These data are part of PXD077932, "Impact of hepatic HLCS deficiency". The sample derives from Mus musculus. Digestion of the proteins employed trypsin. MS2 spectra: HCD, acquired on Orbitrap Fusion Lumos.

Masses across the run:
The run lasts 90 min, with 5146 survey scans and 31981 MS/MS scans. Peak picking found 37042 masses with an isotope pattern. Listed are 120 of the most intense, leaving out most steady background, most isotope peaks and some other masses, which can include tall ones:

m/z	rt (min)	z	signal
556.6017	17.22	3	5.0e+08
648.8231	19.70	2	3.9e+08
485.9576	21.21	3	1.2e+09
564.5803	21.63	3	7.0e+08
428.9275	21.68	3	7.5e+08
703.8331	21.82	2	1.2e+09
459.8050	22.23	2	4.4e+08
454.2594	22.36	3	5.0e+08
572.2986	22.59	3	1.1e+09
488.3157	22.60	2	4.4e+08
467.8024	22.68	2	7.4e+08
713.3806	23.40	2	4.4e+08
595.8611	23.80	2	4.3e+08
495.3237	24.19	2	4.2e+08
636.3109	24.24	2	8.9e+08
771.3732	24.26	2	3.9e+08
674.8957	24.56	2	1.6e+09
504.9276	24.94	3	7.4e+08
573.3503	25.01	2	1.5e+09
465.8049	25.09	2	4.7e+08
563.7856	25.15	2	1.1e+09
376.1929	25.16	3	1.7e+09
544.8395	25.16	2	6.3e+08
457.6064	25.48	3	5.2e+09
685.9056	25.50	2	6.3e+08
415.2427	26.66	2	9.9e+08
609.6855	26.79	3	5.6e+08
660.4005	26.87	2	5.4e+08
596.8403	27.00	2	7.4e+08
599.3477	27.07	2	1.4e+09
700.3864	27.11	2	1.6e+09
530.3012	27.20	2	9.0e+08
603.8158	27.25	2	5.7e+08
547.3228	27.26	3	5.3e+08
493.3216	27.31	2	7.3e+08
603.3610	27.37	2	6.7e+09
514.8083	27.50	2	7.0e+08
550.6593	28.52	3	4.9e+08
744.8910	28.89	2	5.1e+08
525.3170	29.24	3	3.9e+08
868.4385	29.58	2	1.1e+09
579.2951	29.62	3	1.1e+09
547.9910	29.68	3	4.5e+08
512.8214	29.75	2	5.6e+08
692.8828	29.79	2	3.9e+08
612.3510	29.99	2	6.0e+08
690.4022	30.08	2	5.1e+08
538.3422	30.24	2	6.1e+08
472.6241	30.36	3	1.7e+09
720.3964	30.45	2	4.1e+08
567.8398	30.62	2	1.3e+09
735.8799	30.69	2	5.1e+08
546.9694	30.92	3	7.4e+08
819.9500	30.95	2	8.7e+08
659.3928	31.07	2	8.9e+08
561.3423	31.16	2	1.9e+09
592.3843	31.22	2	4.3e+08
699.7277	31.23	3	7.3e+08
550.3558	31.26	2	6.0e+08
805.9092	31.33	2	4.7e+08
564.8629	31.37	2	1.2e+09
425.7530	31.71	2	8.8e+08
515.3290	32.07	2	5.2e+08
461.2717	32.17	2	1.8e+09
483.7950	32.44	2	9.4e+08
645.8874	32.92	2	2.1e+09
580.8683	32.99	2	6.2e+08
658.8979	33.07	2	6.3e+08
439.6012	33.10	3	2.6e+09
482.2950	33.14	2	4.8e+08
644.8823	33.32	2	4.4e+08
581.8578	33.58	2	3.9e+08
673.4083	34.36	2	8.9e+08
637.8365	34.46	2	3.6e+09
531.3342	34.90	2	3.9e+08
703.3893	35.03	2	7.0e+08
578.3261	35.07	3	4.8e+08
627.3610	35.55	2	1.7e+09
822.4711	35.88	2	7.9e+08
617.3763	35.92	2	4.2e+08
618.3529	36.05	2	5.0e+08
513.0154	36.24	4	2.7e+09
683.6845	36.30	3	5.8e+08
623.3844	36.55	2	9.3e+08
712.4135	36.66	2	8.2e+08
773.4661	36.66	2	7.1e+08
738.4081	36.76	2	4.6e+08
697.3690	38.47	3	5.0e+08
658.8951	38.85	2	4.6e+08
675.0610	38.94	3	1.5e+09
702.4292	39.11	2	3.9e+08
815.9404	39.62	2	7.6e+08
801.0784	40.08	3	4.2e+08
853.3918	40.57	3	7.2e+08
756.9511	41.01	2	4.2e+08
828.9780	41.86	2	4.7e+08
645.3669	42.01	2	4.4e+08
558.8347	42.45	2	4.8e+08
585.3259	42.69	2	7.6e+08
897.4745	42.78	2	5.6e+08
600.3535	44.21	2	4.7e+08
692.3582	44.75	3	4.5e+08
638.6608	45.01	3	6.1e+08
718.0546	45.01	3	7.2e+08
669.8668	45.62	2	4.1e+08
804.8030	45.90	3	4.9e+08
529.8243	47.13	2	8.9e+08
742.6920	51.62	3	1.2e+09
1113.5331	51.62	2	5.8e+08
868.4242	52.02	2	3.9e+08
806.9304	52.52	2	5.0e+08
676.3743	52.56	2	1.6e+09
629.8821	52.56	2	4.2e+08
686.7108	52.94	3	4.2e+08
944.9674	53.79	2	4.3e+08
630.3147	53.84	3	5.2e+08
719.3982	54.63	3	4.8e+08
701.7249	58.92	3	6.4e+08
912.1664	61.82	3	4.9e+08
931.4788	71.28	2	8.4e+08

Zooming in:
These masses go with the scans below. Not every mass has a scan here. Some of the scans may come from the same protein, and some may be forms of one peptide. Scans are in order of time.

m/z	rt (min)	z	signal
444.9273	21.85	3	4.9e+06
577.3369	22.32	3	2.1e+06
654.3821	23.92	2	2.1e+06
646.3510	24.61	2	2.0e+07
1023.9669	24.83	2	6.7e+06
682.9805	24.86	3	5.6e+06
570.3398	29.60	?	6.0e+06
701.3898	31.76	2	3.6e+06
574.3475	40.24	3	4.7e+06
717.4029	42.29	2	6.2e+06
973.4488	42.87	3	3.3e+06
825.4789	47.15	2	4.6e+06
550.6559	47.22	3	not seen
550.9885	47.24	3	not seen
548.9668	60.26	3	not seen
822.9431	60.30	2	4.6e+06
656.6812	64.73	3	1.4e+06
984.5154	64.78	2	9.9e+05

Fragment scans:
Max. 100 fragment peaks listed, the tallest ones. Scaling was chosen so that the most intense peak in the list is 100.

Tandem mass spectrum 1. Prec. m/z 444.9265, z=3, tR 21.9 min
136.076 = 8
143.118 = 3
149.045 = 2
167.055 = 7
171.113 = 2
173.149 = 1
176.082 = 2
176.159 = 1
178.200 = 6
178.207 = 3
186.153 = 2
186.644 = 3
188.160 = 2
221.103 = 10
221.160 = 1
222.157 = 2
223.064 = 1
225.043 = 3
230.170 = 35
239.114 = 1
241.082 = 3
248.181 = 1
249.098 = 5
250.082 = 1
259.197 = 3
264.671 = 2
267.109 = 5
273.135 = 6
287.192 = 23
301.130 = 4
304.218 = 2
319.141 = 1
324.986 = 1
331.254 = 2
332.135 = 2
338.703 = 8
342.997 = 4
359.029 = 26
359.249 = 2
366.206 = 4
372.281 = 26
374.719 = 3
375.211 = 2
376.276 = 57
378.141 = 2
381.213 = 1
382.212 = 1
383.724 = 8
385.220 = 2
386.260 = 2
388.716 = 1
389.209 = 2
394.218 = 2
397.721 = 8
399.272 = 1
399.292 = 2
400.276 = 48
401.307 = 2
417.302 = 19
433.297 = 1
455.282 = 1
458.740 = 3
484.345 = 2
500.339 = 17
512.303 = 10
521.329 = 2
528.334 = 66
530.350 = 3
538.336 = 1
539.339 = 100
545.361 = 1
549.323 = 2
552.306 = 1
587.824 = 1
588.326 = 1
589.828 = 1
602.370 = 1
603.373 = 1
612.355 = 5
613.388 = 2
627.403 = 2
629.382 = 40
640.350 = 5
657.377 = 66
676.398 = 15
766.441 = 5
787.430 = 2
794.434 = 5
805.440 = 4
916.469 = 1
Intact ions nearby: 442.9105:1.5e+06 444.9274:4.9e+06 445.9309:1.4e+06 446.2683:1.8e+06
Peptide candidates:
- (tmt)-GIQEHYK(tmt): 0.99
Protein: LYR motif-containing protein 9 (Lyrm9, Q3UN90)
Annotated peaks: immonium Y = 136.08, whole tag = 230.17, internal-EH-28 = 239.11, internal-EH-18 = 249.10, a(1) = 259.20, internal-EH = 267.11, internal-HY-28 = 273.14, b(1) = 287.19, internal-HY = 301.13, y(3)^2 = 338.70, y(1)-17 = 359.25, a(2) = 372.28, y(1) = 376.28, b(5)-18^2 = 388.72, b(5)-17^2 = 389.21, y(4)-18^2 = 394.22, b(5)^2 = 397.72, b(2) = 400.28, y(5)-17^2 = 458.74, a(3) = 500.34, y(2)-18 = 521.33, b(3) = 528.33, y(2) = 539.34, a(4) = 629.38, b(4)-17 = 640.35, b(4) = 657.38, y(3) = 676.40, a(5) = 766.44, y(4)-18 = 787.43, b(5) = 794.43, y(4) = 805.44, y(5)-17 = 916.47

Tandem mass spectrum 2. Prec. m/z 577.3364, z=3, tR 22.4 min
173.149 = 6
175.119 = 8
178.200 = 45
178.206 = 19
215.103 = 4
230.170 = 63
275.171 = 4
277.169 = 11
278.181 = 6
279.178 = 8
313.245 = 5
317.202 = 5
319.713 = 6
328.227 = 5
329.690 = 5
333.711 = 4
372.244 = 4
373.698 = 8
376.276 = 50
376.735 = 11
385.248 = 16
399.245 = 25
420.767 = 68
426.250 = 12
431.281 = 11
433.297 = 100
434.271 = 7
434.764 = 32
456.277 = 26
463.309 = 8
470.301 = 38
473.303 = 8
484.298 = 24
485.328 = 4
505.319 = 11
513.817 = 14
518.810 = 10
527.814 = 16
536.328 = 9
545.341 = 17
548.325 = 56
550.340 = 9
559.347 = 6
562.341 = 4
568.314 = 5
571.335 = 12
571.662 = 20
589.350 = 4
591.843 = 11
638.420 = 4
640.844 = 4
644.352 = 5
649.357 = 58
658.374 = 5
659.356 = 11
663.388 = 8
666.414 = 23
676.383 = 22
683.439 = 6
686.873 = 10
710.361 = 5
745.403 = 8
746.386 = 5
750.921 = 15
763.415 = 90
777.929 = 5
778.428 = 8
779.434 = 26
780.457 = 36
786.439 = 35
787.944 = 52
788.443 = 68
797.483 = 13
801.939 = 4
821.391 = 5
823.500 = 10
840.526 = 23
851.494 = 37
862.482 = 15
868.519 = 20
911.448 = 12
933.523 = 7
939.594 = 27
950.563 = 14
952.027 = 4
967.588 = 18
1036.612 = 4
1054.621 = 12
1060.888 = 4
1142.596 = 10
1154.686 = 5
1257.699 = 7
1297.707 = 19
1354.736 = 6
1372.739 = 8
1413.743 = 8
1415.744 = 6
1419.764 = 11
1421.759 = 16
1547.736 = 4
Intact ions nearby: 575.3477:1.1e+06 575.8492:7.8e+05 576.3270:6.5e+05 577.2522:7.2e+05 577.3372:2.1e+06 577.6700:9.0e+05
Peptide candidates:
- (tmt)-SRPLNAVSQDGK(tmt): 0.99
Protein: Y-box-binding protein 3 (Ybx3, Q9JKB3)
Annotated peaks: whole tag = 230.17, b(3)-17^2 = 277.17, b(1) = 317.20, y(4)-18^2 = 329.69, b(4)-17^2 = 333.71, y(5)-17^2 = 373.70, y(1) = 376.28, b(5)^2 = 399.25, b(6)-17^2 = 426.25, y(2) = 433.30, b(6)^2 = 434.76, b(2)-17 = 456.28, b(2) = 473.30, b(7)^2 = 484.30, b(8)-18^2 = 518.81, b(8)^2 = 527.81, y(3) = 548.33, p-18^3 = 571.34, p-17^3 = 571.66, b(9)^2 = 591.84, b(10)-17^2 = 640.84, b(10)^2 = 649.36, y(4)-18 = 658.37, y(4)-17 = 659.36, b(4)-17 = 666.41, y(4) = 676.38, b(4) = 683.44, y(5)-18 = 745.40, y(5)-17 = 746.39, y(5) = 763.42, b(5)-17 = 780.46, b(5) = 797.48, a(6) = 840.53, b(6)-17 = 851.49, y(6) = 862.48, b(6) = 868.52, y(7) = 933.52, a(7) = 939.59, b(7)-17 = 950.56, b(7) = 967.59, b(8)-18 = 1036.61, b(8) = 1054.62, y(10) = 1257.70, b(10) = 1297.71, b(11) = 1354.74

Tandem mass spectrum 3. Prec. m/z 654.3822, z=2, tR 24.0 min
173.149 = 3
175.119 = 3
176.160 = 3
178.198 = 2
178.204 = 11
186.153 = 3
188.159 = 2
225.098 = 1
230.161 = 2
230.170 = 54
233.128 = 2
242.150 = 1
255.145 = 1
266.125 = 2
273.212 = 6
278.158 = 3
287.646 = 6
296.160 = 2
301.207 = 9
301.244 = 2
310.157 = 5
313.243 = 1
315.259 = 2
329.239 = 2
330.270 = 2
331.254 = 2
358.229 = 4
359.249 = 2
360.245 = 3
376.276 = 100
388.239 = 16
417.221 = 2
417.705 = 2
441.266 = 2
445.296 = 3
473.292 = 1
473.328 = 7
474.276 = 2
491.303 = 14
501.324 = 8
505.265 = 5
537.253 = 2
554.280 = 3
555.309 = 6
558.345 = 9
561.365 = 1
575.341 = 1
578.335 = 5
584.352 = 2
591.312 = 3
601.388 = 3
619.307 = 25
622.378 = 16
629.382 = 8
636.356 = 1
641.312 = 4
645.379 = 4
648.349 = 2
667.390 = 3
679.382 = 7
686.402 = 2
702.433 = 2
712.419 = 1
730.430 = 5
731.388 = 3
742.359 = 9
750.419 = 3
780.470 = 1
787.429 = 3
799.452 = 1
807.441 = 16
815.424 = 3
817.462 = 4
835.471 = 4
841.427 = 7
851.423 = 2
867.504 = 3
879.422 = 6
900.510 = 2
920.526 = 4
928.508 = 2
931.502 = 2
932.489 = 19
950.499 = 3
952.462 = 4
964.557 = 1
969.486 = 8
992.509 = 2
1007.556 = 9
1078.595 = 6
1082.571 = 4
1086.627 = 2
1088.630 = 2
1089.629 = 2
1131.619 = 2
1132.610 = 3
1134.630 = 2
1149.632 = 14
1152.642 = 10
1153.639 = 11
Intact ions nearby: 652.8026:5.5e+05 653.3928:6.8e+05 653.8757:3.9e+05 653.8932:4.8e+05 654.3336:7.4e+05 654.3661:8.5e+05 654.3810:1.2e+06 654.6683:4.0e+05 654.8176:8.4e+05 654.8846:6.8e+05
Peptide candidates:
- (tmt)-ASLQESSK(tmt): 0.25
- (tmt)-ALSQESSK(tmt): 0.15
Annotated peaks (top candidate): whole tag = 230.17, a(1) = 273.21, b(1) = 301.21, y(1)-17 = 359.25, a(2) = 360.25, y(1) = 376.28, b(2) = 388.24, y(2)-18 = 445.30, a(3) = 473.33, b(3) = 501.32, a(4) = 601.39, b(4) = 629.38, p-18^2 = 645.38, y(4) = 679.38, y(5) = 807.44, y(6) = 920.53, b(7) = 932.49, y(7) = 1007.56

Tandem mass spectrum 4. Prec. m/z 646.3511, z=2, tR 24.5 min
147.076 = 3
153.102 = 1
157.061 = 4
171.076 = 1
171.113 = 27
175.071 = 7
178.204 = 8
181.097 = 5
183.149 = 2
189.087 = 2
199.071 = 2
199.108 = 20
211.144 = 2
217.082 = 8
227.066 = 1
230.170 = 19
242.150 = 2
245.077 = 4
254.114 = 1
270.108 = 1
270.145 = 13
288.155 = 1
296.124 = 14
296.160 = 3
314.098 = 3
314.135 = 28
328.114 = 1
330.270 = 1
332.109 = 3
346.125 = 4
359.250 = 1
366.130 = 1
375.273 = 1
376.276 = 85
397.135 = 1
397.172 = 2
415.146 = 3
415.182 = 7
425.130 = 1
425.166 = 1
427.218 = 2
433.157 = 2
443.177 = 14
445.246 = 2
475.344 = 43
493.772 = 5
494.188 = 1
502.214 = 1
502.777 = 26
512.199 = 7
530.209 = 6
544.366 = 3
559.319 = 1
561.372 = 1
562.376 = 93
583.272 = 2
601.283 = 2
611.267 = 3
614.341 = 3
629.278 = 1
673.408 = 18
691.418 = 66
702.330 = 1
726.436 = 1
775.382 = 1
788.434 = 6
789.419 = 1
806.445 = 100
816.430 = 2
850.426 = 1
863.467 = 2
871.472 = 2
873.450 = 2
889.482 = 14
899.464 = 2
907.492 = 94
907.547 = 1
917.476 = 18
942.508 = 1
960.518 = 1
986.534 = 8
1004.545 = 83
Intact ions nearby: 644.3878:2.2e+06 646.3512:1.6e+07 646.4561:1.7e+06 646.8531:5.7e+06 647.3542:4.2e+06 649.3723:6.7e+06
Peptide candidates:
- SSLPTDESVK(tmt): 0.99
Protein: Protein sel-1 homolog 1 (Sel1l, Q9Z2G6)
Annotated peaks: a(2) = 147.08, b(2)-18 = 157.06, internal-PT-28 = 171.11, b(2) = 175.07, internal-PT-18 = 181.10, internal-LP-28 = 183.15, internal-TD-28 = 189.09, internal-TD-18 = 199.07, internal-PT = 199.11, internal-LP = 211.14, internal-TD = 217.08, internal-DE-18 = 227.07, whole tag = 230.17, internal-DE = 245.08, b(3)-18 = 270.15, b(3) = 288.16, internal-PTD-18 = 296.12, internal-DES-18 = 314.10, internal-PTD = 314.14, internal-TDE-18 = 328.11, internal-DES = 332.11, internal-TDE = 346.13, y(1)-17 = 359.25, y(1) = 376.28, internal-LPTD = 427.22, internal-TDES = 433.16, internal-PTDE = 443.18, y(6)-18^2 = 445.25, y(2) = 475.34, y(7)-18^2 = 493.77, y(7)^2 = 502.78, internal-PTDES = 530.21, y(3)-18 = 544.37, y(8)^2 = 559.32, y(3) = 562.38, b(6)-18 = 583.27, b(6) = 601.28, internal-PTDESV = 629.28, y(4)-18 = 673.41, y(4) = 691.42, y(5)-18 = 788.43, y(5)-17 = 789.42, y(5) = 806.45, y(6)-18 = 889.48, y(6) = 907.49, y(7)-18 = 986.53, y(7) = 1004.55

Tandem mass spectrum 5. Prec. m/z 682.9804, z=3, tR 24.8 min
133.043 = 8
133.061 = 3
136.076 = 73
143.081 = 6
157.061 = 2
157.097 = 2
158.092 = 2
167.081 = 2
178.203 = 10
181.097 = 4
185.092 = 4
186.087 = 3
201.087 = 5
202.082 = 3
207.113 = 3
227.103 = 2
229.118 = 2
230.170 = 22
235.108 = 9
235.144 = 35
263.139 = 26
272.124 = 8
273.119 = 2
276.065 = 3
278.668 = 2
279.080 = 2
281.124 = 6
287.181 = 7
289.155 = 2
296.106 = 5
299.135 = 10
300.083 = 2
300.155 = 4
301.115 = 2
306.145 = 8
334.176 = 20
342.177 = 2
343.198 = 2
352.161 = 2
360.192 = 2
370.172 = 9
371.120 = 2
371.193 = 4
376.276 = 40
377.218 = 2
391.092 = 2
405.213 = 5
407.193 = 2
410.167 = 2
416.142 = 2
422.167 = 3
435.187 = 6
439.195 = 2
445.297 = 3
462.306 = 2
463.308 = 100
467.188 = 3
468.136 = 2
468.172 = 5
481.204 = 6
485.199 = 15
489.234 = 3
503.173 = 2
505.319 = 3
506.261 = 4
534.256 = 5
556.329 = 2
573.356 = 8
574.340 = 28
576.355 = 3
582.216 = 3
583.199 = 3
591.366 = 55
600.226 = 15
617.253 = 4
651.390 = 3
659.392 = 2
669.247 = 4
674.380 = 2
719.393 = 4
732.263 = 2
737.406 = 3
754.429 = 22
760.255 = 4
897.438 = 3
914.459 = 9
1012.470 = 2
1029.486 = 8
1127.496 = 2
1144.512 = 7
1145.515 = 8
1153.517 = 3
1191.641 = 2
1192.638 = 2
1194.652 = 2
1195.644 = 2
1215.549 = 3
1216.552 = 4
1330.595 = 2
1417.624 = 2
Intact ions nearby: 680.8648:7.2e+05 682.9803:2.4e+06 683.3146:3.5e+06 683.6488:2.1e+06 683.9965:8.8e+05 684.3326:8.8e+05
Peptide candidates:
- VYAAEPSNADDC(cam)YQSK(tmt): 0.99
Protein: Serine racemase (Srr, Q9QZX7)
Annotated peaks: immonium C(cam) = 133.04, immonium Y = 136.08, internal-AA = 143.08, internal-PS-28 = 157.10, internal-NA-28 = 158.09, internal-PS-18 = 167.08, internal-PS = 185.09, internal-NA = 186.09, internal-AE = 201.09, internal-SN = 202.08, internal-YA-28 = 207.11, internal-EP = 227.10, whole tag = 230.17, internal-YA = 235.11, a(2) = 235.14, b(2) = 263.14, internal-AAE = 272.12, internal-SNA = 273.12, internal-DC(cam) = 276.07, internal-PSN-18 = 281.12, y(3)-18^2 = 287.18, internal-PSN = 299.14, internal-NAD = 301.12, internal-YAA = 306.15, b(3) = 334.18, internal-PSNA = 370.17, y(1) = 376.28, a(4) = 377.22, internal-DDC(cam) = 391.09, b(4) = 405.21, internal-NADD = 416.14, internal-YAAE = 435.19, y(2)-18 = 445.30, y(2) = 463.31, internal-PSNAD = 485.20, a(5) = 506.26, b(5) = 534.26, y(3)-18 = 573.36, y(3)-17 = 574.34, y(3) = 591.37, internal-PSNADD = 600.23, y(4)-17 = 737.41, y(4) = 754.43, y(5)-17 = 897.44, y(5) = 914.46, y(6)-17 = 1012.47, y(6) = 1029.49, y(7)-17 = 1127.50, y(7) = 1144.51, y(7) iso1 = 1145.52, y(8) = 1215.55, y(8) iso1 = 1216.55

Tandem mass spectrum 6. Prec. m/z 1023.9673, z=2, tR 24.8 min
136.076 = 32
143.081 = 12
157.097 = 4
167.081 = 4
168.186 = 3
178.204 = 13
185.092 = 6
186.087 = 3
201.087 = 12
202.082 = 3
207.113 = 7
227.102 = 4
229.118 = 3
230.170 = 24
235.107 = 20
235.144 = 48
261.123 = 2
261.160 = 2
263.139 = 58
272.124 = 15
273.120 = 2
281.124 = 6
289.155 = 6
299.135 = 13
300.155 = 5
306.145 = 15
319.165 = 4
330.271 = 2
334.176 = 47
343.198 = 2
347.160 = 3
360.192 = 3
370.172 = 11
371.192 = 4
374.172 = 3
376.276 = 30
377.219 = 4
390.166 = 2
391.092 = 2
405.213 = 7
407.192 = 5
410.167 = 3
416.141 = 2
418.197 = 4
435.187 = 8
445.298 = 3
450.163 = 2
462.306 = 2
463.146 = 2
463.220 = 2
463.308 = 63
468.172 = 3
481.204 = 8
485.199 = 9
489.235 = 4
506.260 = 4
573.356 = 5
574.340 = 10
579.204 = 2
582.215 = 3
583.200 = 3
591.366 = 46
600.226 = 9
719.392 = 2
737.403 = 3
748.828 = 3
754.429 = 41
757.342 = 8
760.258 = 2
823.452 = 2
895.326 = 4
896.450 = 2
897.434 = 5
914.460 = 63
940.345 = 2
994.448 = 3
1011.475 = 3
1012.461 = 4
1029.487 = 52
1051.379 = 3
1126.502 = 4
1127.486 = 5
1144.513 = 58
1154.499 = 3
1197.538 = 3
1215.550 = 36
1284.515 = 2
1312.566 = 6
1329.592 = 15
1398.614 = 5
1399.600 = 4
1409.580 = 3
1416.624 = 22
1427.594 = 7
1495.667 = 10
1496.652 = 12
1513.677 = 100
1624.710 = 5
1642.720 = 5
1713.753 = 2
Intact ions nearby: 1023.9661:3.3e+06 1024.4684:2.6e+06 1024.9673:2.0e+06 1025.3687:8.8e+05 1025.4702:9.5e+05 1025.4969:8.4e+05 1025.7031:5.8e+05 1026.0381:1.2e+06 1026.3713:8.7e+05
The same neutral mass as scan 5, in a different charge state and at about the same time. Recurring here: scan 5's y(1), y(2), y(3), y(4), y(5), y(6), y(7) and y(8).
Peptide candidates:
- VYAAEPSNADDC(cam)YQSK(tmt): 0.99
Protein: Serine racemase (Srr, Q9QZX7)
Annotated peaks: immonium Y = 136.08, internal-AA = 143.08, internal-PS-28 = 157.10, internal-PS-18 = 167.08, internal-PS = 185.09, internal-NA = 186.09, internal-AE = 201.09, internal-SN = 202.08, internal-YA-28 = 207.11, internal-EP = 227.10, whole tag = 230.17, internal-YA = 235.11, a(2) = 235.14, b(2) = 263.14, internal-AAE = 272.12, internal-SNA = 273.12, internal-PSN-18 = 281.12, internal-PSN = 299.14, internal-YAA = 306.15, b(3) = 334.18, internal-PSNA = 370.17, y(1) = 376.28, a(4) = 377.22, internal-DDC(cam) = 391.09, b(4) = 405.21, internal-NADD = 416.14, internal-YAAE = 435.19, y(2)-18 = 445.30, y(2) = 463.31, internal-PSNAD = 485.20, y(3)-18 = 573.36, y(3)-17 = 574.34, y(3) = 591.37, internal-PSNADD = 600.23, y(4)-17 = 737.40, y(11)-17^2 = 748.83, y(4) = 754.43, y(11)^2 = 757.34, y(5)-18 = 896.45, y(5)-17 = 897.43, y(5) = 914.46, y(6)-18 = 1011.48, y(6)-17 = 1012.46, y(6) = 1029.49, y(7)-18 = 1126.50, y(7)-17 = 1127.49, y(7) = 1144.51, y(8)-18 = 1197.54, y(8) = 1215.55, y(9)-17 = 1312.57, y(9) = 1329.59, y(10)-18 = 1398.61, y(10)-17 = 1399.60, y(10) = 1416.62, y(11)-18 = 1495.67, y(11)-17 = 1496.65, y(11) = 1513.68, y(12)-18 = 1624.71, y(12) = 1642.72, y(13) = 1713.75

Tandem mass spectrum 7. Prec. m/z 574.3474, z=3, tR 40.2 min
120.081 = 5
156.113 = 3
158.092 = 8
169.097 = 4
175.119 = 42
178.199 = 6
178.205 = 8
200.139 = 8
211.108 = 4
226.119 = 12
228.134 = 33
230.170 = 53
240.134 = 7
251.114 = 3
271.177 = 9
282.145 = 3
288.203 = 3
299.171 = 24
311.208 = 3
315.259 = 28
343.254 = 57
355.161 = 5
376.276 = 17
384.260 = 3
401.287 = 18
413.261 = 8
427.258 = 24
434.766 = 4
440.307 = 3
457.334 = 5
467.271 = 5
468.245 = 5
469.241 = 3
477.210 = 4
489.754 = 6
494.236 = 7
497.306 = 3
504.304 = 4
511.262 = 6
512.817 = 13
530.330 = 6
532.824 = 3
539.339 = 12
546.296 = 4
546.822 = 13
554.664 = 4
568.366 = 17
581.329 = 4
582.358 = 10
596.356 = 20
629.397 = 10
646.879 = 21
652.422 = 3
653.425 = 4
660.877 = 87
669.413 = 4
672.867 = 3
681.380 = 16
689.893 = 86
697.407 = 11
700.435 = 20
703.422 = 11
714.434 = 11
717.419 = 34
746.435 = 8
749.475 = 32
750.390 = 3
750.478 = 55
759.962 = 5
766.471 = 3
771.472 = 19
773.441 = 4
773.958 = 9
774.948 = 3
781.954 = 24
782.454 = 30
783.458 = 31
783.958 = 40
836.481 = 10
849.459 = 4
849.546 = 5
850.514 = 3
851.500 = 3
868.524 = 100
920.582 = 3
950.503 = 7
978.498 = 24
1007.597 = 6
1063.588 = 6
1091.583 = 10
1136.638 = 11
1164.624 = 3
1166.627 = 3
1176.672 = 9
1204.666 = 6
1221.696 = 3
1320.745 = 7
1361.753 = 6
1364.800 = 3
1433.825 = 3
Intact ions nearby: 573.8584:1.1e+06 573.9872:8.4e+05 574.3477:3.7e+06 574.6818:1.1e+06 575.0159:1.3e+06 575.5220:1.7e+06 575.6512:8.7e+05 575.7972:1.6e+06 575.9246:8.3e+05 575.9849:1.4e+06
Peptide candidates:
- (tmt)-IPQERPAAVELLR: 0.99
Protein: Serine/threonine-protein kinase TAO3 (Taok3, Q8BYC6)
Annotated peaks: y(1)-17 = 158.09, internal-PA = 169.10, y(1) = 175.12, internal-PQ = 226.12, whole tag = 230.17, internal-PAA = 240.13, y(2)-17 = 271.18, y(2) = 288.20, a(1) = 315.26, b(1) = 343.25, internal-PQE = 355.16, y(3)-17 = 384.26, y(3) = 401.29, b(5)^2 = 427.26, y(8)^2 = 434.77, b(2) = 440.31, b(6)-17^2 = 467.27, internal-PAAVE = 468.25, y(9)-17^2 = 504.30, internal-PQER = 511.26, y(9)^2 = 512.82, y(4) = 530.33, b(8)^2 = 546.82, b(3) = 568.37, internal-PAAVEL = 581.33, b(9)^2 = 596.36, y(5) = 629.40, b(10)^2 = 660.88, a(4) = 669.41, y(12)-17^2 = 681.38, y(12)^2 = 689.89, b(4) = 697.41, y(6) = 700.44, b(11)^2 = 717.42, y(7) = 771.47, b(12)^2 = 773.96, b(5)-17 = 836.48, y(8)-18 = 850.51, y(8)-17 = 851.50, y(8) = 868.52, y(9)-17 = 1007.60, y(10)-17 = 1136.64, b(10) = 1320.75, y(12)-17 = 1361.75, b(11) = 1433.83

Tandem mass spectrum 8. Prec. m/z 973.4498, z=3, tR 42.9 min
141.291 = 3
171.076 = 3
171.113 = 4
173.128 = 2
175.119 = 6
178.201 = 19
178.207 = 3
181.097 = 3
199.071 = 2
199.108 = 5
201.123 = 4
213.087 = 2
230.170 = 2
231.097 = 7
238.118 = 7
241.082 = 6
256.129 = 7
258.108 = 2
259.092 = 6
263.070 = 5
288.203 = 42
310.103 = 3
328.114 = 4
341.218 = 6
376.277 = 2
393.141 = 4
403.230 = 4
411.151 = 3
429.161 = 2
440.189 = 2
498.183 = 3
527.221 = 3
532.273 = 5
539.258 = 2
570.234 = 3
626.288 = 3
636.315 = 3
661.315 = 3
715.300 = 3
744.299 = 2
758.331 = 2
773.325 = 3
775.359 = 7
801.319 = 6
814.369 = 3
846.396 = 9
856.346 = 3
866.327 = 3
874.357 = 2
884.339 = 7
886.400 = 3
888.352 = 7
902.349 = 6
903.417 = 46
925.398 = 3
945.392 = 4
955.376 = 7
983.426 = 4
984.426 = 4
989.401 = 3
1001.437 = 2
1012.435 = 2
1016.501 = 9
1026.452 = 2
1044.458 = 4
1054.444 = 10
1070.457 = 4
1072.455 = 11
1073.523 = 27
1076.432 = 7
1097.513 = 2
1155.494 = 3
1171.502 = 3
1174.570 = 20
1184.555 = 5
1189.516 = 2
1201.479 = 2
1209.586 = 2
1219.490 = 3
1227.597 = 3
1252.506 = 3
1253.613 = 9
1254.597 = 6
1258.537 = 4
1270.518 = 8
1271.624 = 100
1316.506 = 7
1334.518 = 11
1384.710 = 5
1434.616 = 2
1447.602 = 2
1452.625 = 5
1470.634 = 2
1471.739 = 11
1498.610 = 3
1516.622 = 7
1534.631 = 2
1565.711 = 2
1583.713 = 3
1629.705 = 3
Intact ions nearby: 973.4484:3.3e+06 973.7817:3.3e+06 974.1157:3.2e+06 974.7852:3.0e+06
Peptide candidates:
- EESTSGSSHAVM(ox)DISLPTGIGANEEDLR: 0.99
Protein: Complement C5 (C5, P06684)
Annotated peaks: internal-AV = 171.11, internal-IS-28 = 173.13, y(1) = 175.12, internal-PT-18 = 181.10, internal-PT = 199.11, internal-IS = 201.12, a(2) = 231.10, internal-PTG-18 = 238.12, b(2)-18 = 241.08, internal-PTG = 256.13, b(2) = 259.09, internal-M(ox)D = 263.07, y(2) = 288.20, b(3)-18 = 328.11, y(3) = 403.23, b(4)-18 = 429.16, y(4) = 532.27, y(12)^2 = 636.32, y(5) = 661.32, b(14)-18^2 = 715.30, y(6)-17 = 758.33, y(6) = 775.36, y(7) = 846.40, a(9) = 874.36, b(9)-18 = 884.34, b(9) = 902.35, y(8) = 903.42, b(10)-18 = 955.38, y(9) = 1016.50, a(11) = 1044.46, b(11)-18 = 1054.44, b(11) = 1072.46, y(10) = 1073.52, b(12)-64 = 1155.49, y(11) = 1174.57, y(23)-17^2 = 1184.56, b(12)-18 = 1201.48, b(12) = 1219.49, y(12)-18 = 1253.61, y(12)-17 = 1254.60, b(13)-64 = 1270.52, y(12) = 1271.62, b(13)-18 = 1316.51, b(13) = 1334.52, y(13) = 1384.71, b(14) = 1447.60, b(15)-64 = 1470.63, y(14) = 1471.74, b(15)-18 = 1516.62, b(15) = 1534.63, b(16)-64 = 1583.71, b(16)-18 = 1629.71

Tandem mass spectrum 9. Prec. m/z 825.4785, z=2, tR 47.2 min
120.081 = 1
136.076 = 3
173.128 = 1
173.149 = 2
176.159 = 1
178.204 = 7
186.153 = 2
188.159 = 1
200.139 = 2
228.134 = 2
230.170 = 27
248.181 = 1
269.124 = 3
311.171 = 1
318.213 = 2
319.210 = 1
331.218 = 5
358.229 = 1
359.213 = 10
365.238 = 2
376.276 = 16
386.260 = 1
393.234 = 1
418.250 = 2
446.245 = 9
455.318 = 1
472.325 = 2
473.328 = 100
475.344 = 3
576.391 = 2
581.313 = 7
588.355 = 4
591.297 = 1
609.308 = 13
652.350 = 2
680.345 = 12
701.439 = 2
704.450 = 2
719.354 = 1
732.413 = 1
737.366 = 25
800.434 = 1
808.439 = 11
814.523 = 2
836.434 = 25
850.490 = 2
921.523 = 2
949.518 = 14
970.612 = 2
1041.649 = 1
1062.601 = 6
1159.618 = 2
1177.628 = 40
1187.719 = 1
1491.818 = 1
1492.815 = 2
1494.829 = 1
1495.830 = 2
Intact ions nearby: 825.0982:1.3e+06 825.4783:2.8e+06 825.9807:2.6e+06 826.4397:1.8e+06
Peptide candidates:
- (tmt)-ESYAGVILDPK(tmt): 0.99
Protein: Complement C5 (C5, P06684)
Annotated peaks: immonium Y = 136.08, internal-AGV = 228.13, whole tag = 230.17, a(1) = 331.22, b(1) = 359.21, y(1) = 376.28, a(2) = 418.25, b(2) = 446.25, y(2)-18 = 455.32, y(2) = 473.33, a(3) = 581.31, y(3) = 588.36, b(3)-18 = 591.30, b(3) = 609.31, a(4) = 652.35, b(4) = 680.35, y(4) = 701.44, b(5)-18 = 719.35, b(5) = 737.37, a(6) = 808.44, y(5) = 814.52, b(6) = 836.43, a(7) = 921.52, b(7) = 949.52, y(7) = 970.61, y(8) = 1041.65, b(8) = 1062.60, b(9)-18 = 1159.62, b(9) = 1177.63

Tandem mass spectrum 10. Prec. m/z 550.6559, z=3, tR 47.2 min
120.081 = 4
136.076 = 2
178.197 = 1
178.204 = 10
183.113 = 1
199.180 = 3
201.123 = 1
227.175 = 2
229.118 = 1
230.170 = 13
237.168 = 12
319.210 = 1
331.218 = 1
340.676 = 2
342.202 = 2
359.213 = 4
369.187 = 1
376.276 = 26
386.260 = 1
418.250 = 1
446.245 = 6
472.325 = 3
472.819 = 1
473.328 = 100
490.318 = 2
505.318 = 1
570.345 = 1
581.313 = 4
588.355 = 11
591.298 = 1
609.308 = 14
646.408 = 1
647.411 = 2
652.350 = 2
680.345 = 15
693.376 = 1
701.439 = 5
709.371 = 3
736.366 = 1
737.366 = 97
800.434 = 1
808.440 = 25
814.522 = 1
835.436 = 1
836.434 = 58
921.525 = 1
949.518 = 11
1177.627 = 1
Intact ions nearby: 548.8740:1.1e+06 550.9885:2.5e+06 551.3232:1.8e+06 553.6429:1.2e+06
Same neutral mass as scan 9, at another charge and at about the same time. Shared peaks include scan 9's b(6), b(7), b(9), y(1), y(2), y(3), y(4) and y(5).
Peptide candidates:
- (tmt)-ESYAGVILDPK(tmt): 0.99
Protein: Complement C5 (C5, P06684)
Annotated peaks: immonium Y = 136.08, internal-IL-28 = 199.18, internal-LD-28 = 201.12, internal-IL = 227.18, internal-LD = 229.12, whole tag = 230.17, y(2)^2 = 237.17, a(1) = 331.22, internal-ILD = 342.20, b(1) = 359.21, y(1) = 376.28, a(2) = 418.25, b(2) = 446.25, y(2) = 473.33, y(3)-18 = 570.35, a(3) = 581.31, y(3) = 588.36, b(3)-18 = 591.30, b(3) = 609.31, a(4) = 652.35, b(4) = 680.35, y(4) = 701.44, a(5) = 709.37, b(5) = 737.37, a(6) = 808.44, y(5) = 814.52, b(6) = 836.43, a(7) = 921.53, b(7) = 949.52, b(9) = 1177.63

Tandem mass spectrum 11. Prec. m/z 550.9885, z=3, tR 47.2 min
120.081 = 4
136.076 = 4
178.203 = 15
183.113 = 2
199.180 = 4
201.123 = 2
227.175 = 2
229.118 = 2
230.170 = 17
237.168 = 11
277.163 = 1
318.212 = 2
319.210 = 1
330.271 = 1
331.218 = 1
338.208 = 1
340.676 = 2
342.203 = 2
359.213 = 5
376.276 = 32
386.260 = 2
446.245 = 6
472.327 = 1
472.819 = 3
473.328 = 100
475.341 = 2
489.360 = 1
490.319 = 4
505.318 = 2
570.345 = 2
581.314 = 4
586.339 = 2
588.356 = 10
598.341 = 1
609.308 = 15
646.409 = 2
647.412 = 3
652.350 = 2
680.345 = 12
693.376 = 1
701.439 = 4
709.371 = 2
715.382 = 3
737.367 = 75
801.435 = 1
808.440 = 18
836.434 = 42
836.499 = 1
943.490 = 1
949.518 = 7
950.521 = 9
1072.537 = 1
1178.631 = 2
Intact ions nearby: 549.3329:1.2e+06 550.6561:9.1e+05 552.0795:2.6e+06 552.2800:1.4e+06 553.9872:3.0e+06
Peptide candidates:
- (tmt)-ESYAGVILDPK(tmt) selected as M+1: 0.99
Protein: Complement C5 (C5, P06684)
Annotated peaks: immonium Y = 136.08, internal-IL-28 = 199.18, internal-LD-28 = 201.12, internal-IL = 227.18, internal-LD = 229.12, whole tag = 230.17, y(2)^2 = 237.17, a(1) = 331.22, internal-ILD = 342.20, b(1) = 359.21, y(1) = 376.28, b(2) = 446.25, y(2) = 473.33, y(3)-18 = 570.35, a(3) = 581.31, y(3) = 588.36, b(3) = 609.31, a(4) = 652.35, b(4) = 680.35, y(4) = 701.44, a(5) = 709.37, b(5) = 737.37, a(6) = 808.44, b(6) = 836.43, b(7) = 949.52, b(7) iso1 = 950.52

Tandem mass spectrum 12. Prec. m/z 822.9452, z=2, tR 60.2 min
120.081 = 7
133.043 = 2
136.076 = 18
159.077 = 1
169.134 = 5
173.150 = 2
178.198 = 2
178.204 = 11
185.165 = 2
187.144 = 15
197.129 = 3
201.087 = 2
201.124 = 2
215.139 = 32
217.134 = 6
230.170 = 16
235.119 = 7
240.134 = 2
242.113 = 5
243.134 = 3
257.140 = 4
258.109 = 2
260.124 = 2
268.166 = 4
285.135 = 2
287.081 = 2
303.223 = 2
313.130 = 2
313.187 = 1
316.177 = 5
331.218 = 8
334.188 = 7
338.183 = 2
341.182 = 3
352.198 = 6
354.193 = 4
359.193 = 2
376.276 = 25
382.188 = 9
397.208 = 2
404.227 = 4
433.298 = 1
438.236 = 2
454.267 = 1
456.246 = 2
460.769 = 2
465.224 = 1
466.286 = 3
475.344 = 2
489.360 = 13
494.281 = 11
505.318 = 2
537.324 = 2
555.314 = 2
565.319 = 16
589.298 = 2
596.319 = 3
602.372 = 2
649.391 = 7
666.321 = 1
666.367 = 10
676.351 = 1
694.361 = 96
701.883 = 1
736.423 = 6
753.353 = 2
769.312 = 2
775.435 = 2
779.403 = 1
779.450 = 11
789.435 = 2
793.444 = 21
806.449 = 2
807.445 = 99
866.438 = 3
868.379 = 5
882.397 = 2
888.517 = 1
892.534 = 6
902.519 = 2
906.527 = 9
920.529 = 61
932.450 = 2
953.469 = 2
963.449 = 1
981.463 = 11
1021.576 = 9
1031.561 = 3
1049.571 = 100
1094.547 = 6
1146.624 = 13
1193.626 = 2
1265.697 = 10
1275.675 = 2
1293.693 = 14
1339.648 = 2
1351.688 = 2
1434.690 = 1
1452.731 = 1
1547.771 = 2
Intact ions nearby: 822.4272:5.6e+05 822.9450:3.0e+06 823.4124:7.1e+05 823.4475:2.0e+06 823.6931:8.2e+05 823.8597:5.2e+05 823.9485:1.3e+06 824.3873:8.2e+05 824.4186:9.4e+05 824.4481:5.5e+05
Peptide candidates:
- (tmt)-TYAEILEPFHPV: 0.99
Protein: NADH dehydrogenase [ubiquinone] 1 subunit C2 (Ndufc2, Q9CQ54)
Annotated peaks: immonium F = 120.08, immonium Y = 136.08, y(2)-18 = 197.13, internal-AE = 201.09, y(2) = 215.14, whole tag = 230.17, internal-HP = 235.12, internal-EI = 243.13, internal-FH-28 = 257.14, internal-FH = 285.14, a(1) = 303.22, b(1) = 331.22, y(3)-18 = 334.19, y(3) = 352.20, internal-PFH = 382.19, a(2) = 466.29, b(2) = 494.28, a(3) = 537.32, b(3) = 565.32, y(5) = 596.32, a(4) = 666.37, b(4)-18 = 676.35, b(4) = 694.36, a(5) = 779.45, b(5)-18 = 789.44, b(5) = 807.45, a(6) = 892.53, b(6)-18 = 902.52, b(6) = 920.53, a(7) = 1021.58, b(7)-18 = 1031.56, b(7) = 1049.57, b(8) = 1146.62, a(9) = 1265.70, b(9)-18 = 1275.68, b(9) = 1293.69

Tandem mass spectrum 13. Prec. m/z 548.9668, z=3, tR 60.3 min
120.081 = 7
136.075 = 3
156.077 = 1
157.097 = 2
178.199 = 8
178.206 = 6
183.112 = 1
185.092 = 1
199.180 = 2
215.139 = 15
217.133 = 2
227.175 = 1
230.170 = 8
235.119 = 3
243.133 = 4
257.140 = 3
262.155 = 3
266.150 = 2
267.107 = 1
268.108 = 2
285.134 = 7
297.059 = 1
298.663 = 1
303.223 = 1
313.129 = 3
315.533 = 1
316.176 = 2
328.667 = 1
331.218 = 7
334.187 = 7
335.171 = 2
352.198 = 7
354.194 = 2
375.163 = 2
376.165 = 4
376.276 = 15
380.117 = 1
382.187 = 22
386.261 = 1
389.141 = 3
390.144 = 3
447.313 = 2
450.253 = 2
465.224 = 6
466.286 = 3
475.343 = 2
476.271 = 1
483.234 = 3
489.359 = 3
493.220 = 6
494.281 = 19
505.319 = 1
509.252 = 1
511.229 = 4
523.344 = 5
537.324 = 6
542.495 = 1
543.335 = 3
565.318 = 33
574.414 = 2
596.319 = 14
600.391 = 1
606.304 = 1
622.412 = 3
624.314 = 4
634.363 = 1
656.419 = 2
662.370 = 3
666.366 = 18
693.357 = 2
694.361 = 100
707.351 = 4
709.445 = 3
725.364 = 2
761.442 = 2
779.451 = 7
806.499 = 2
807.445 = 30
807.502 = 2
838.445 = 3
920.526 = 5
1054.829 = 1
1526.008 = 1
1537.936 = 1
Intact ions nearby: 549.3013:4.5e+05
The same neutral mass as scan 12, at another charge and at about the same time. The peaks in common include that scan's b(2), b(3), b(4), b(5), b(6), y(2), y(3) and y(5).
Peptide candidates:
- (tmt)-TYAEILEPFHPV: 0.99
Protein: NADH dehydrogenase [ubiquinone] 1 subunit C2 (Ndufc2, Q9CQ54)
Annotated peaks: immonium F = 120.08, immonium Y = 136.08, internal-IL-28 = 199.18, y(2) = 215.14, internal-IL = 227.18, whole tag = 230.17, internal-HP = 235.12, internal-EI = 243.13, internal-FH-28 = 257.14, internal-FH = 285.13, y(5)^2 = 298.66, a(1) = 303.22, b(1) = 331.22, y(3)-18 = 334.19, y(3) = 352.20, internal-PFH = 382.19, a(2) = 466.29, y(8)^2 = 476.27, b(2) = 494.28, internal-EPFH = 511.23, a(3) = 537.32, b(3) = 565.32, y(5) = 596.32, a(4) = 666.37, b(4) = 694.36, y(6)-18 = 707.35, y(6) = 725.36, a(5) = 779.45, b(5) = 807.45, y(7) = 838.45, b(6) = 920.53

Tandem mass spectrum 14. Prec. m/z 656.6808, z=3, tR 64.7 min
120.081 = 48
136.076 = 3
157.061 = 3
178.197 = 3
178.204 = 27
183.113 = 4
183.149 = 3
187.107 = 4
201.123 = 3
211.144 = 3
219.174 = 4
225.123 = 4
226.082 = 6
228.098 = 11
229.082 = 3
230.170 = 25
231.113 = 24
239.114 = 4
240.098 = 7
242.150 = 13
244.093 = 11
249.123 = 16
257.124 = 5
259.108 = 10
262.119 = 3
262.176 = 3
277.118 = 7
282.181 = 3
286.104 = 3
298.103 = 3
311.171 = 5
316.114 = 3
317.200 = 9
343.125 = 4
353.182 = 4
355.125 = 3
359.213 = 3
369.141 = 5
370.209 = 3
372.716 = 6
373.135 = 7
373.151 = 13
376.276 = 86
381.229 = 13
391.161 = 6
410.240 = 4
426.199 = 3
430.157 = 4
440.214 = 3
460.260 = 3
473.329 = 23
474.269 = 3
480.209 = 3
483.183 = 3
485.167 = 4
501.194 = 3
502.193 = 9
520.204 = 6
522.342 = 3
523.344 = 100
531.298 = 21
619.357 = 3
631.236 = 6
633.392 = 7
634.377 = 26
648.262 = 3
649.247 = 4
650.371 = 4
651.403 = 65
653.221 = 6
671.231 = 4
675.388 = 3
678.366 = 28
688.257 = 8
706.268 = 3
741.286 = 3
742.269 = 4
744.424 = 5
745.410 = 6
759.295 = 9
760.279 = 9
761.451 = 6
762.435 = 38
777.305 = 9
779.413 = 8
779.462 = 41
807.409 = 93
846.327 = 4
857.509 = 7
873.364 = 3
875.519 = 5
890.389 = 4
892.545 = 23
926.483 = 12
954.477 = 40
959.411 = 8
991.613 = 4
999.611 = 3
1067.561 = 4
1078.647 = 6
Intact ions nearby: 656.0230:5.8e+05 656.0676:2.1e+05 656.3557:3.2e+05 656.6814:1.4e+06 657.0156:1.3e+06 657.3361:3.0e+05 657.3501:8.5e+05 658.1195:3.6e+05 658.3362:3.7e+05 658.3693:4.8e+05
Peptide candidates:
- EFNEEGALSVLQQFK(tmt): 0.99
Protein: Heterogeneous nuclear ribonucleoprotein Q (Hnrnpr, Q8VHM5)
Annotated peaks: immonium F = 120.08, internal-LS-18 = 183.11, internal-SV = 187.11, internal-LS = 201.12, internal-NE-18 = 226.08, whole tag = 230.17, internal-LQ = 242.15, internal-NE = 244.09, a(2) = 249.12, internal-QQ = 257.12, b(2)-18 = 259.11, internal-FN = 262.12, y(2)^2 = 262.18, b(2) = 277.12, internal-EEG-18 = 298.10, internal-EEG = 316.11, internal-NEE-18 = 355.13, internal-LQQ = 370.21, internal-NEE = 373.14, b(3)-18 = 373.15, y(1) = 376.28, b(3) = 391.16, internal-NEEG = 430.16, b(4)-18 = 502.19, b(4) = 520.20, y(2) = 523.34, b(5)-18 = 631.24, y(3)-18 = 633.39, y(3)-17 = 634.38, b(5) = 649.25, y(3) = 651.40, b(6)-18 = 688.26, b(6) = 706.27, b(7)-18 = 759.30, b(7)-17 = 760.28, y(4)-18 = 761.45, y(4)-17 = 762.44, b(7) = 777.31, y(4) = 779.46, b(8)-17 = 873.36, y(5)-17 = 875.52, b(8) = 890.39, y(5) = 892.55, b(9)-18 = 959.41, y(6) = 991.61, y(7) = 1078.65

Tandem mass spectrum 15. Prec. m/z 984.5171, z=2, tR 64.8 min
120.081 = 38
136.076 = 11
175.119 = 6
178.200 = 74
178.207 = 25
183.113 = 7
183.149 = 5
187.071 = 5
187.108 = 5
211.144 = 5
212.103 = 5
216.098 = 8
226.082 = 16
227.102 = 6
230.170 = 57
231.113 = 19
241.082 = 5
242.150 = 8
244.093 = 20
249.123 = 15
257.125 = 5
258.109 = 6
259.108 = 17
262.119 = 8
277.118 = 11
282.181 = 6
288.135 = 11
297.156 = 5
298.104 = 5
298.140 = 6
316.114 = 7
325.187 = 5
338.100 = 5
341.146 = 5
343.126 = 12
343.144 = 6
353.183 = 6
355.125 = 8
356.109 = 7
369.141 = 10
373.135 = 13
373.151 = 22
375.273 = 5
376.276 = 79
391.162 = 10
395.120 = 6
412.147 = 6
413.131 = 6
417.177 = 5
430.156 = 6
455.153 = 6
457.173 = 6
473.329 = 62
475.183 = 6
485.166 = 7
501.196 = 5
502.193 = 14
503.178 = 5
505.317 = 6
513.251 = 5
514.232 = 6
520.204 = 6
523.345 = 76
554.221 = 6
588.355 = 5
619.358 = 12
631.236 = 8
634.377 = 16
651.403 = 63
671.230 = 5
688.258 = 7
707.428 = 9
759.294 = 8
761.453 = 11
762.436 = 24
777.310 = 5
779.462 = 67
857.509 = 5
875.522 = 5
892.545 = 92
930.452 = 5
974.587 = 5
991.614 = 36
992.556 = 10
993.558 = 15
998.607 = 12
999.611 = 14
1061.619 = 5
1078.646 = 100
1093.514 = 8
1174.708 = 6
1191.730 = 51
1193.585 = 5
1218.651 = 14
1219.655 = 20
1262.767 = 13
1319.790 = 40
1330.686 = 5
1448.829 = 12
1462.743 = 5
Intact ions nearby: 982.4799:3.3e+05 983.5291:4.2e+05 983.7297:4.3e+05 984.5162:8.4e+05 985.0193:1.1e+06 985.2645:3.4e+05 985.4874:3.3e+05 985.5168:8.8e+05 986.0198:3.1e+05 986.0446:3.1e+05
Same neutral mass as scan 14, in a different charge state and at about the same time. Shared peaks include that scan's b(7), y(1), y(2), y(3), y(4), y(5), y(6) and y(7).
Peptide candidates:
- EFNEEGALSVLQQFK(tmt): 0.99
Protein: Heterogeneous nuclear ribonucleoprotein Q (Hnrnpr, Q8VHM5)
Annotated peaks: immonium F = 120.08, internal-EG = 187.07, internal-SV = 187.11, internal-NE-28 = 216.10, internal-NE-18 = 226.08, whole tag = 230.17, internal-LQ = 242.15, internal-NE = 244.09, a(2) = 249.12, internal-QQ = 257.13, internal-EGA = 258.11, b(2)-18 = 259.11, internal-FN = 262.12, b(2) = 277.12, internal-EEG-18 = 298.10, internal-EEG = 316.11, internal-NEE-18 = 355.13, internal-NEE = 373.14, b(3)-18 = 373.15, y(1) = 376.28, b(3) = 391.16, internal-NEEG = 430.16, b(4)-18 = 502.19, b(4)-17 = 503.18, b(4) = 520.20, y(2) = 523.35, b(5)-18 = 631.24, y(3)-17 = 634.38, y(3) = 651.40, b(6)-18 = 688.26, b(7)-18 = 759.29, y(4)-18 = 761.45, y(4)-17 = 762.44, b(7) = 777.31, y(4) = 779.46, y(5)-17 = 875.52, y(5) = 892.55, y(6)-17 = 974.59, y(6) = 991.61, y(7)-17 = 1061.62, y(7) = 1078.65, y(8)-17 = 1174.71, y(8) = 1191.73, y(9) = 1262.77, y(10) = 1319.79, y(11) = 1448.83

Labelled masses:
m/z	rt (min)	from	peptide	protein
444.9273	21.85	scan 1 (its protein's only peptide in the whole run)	(tmt)-GIQEHYK(tmt)	Lyrm9 (rests on one peptide)
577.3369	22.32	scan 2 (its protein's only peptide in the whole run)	(tmt)-SRPLNAVSQDGK(tmt)	Ybx3 (rests on one peptide)
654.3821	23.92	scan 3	(tmt)-ASLQESSK(tmt) (only a guess)	-
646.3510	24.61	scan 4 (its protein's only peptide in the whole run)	SSLPTDESVK(tmt)	Sel1l (rests on one peptide)
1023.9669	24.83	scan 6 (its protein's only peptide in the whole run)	VYAAEPSNADDC(cam)YQSK(tmt)	Srr (rests on one peptide)
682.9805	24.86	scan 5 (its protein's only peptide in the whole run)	VYAAEPSNADDC(cam)YQSK(tmt)	Srr (rests on one peptide)
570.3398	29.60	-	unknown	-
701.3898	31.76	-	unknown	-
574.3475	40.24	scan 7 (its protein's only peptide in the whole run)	(tmt)-IPQERPAAVELLR	Taok3 (rests on one peptide)
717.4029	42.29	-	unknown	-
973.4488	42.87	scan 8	EESTSGSSHAVM(ox)DISLPTGIGANEEDLR	C5
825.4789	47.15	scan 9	(tmt)-ESYAGVILDPK(tmt)	C5
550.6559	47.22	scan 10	(tmt)-ESYAGVILDPK(tmt)	C5
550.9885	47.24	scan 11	(tmt)-ESYAGVILDPK(tmt) selected as M+1	C5
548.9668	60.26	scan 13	(tmt)-TYAEILEPFHPV	Ndufc2
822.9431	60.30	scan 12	(tmt)-TYAEILEPFHPV	Ndufc2
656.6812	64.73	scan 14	EFNEEGALSVLQQFK(tmt)	Hnrnpr
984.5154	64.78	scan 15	EFNEEGALSVLQQFK(tmt)	Hnrnpr

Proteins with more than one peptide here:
- Scans 8, 9, 10 and 11: 2 peptides of Complement C5 (C5, P06684). These scans cover residues 941-951 and 1417-1444 of its 1680 residues.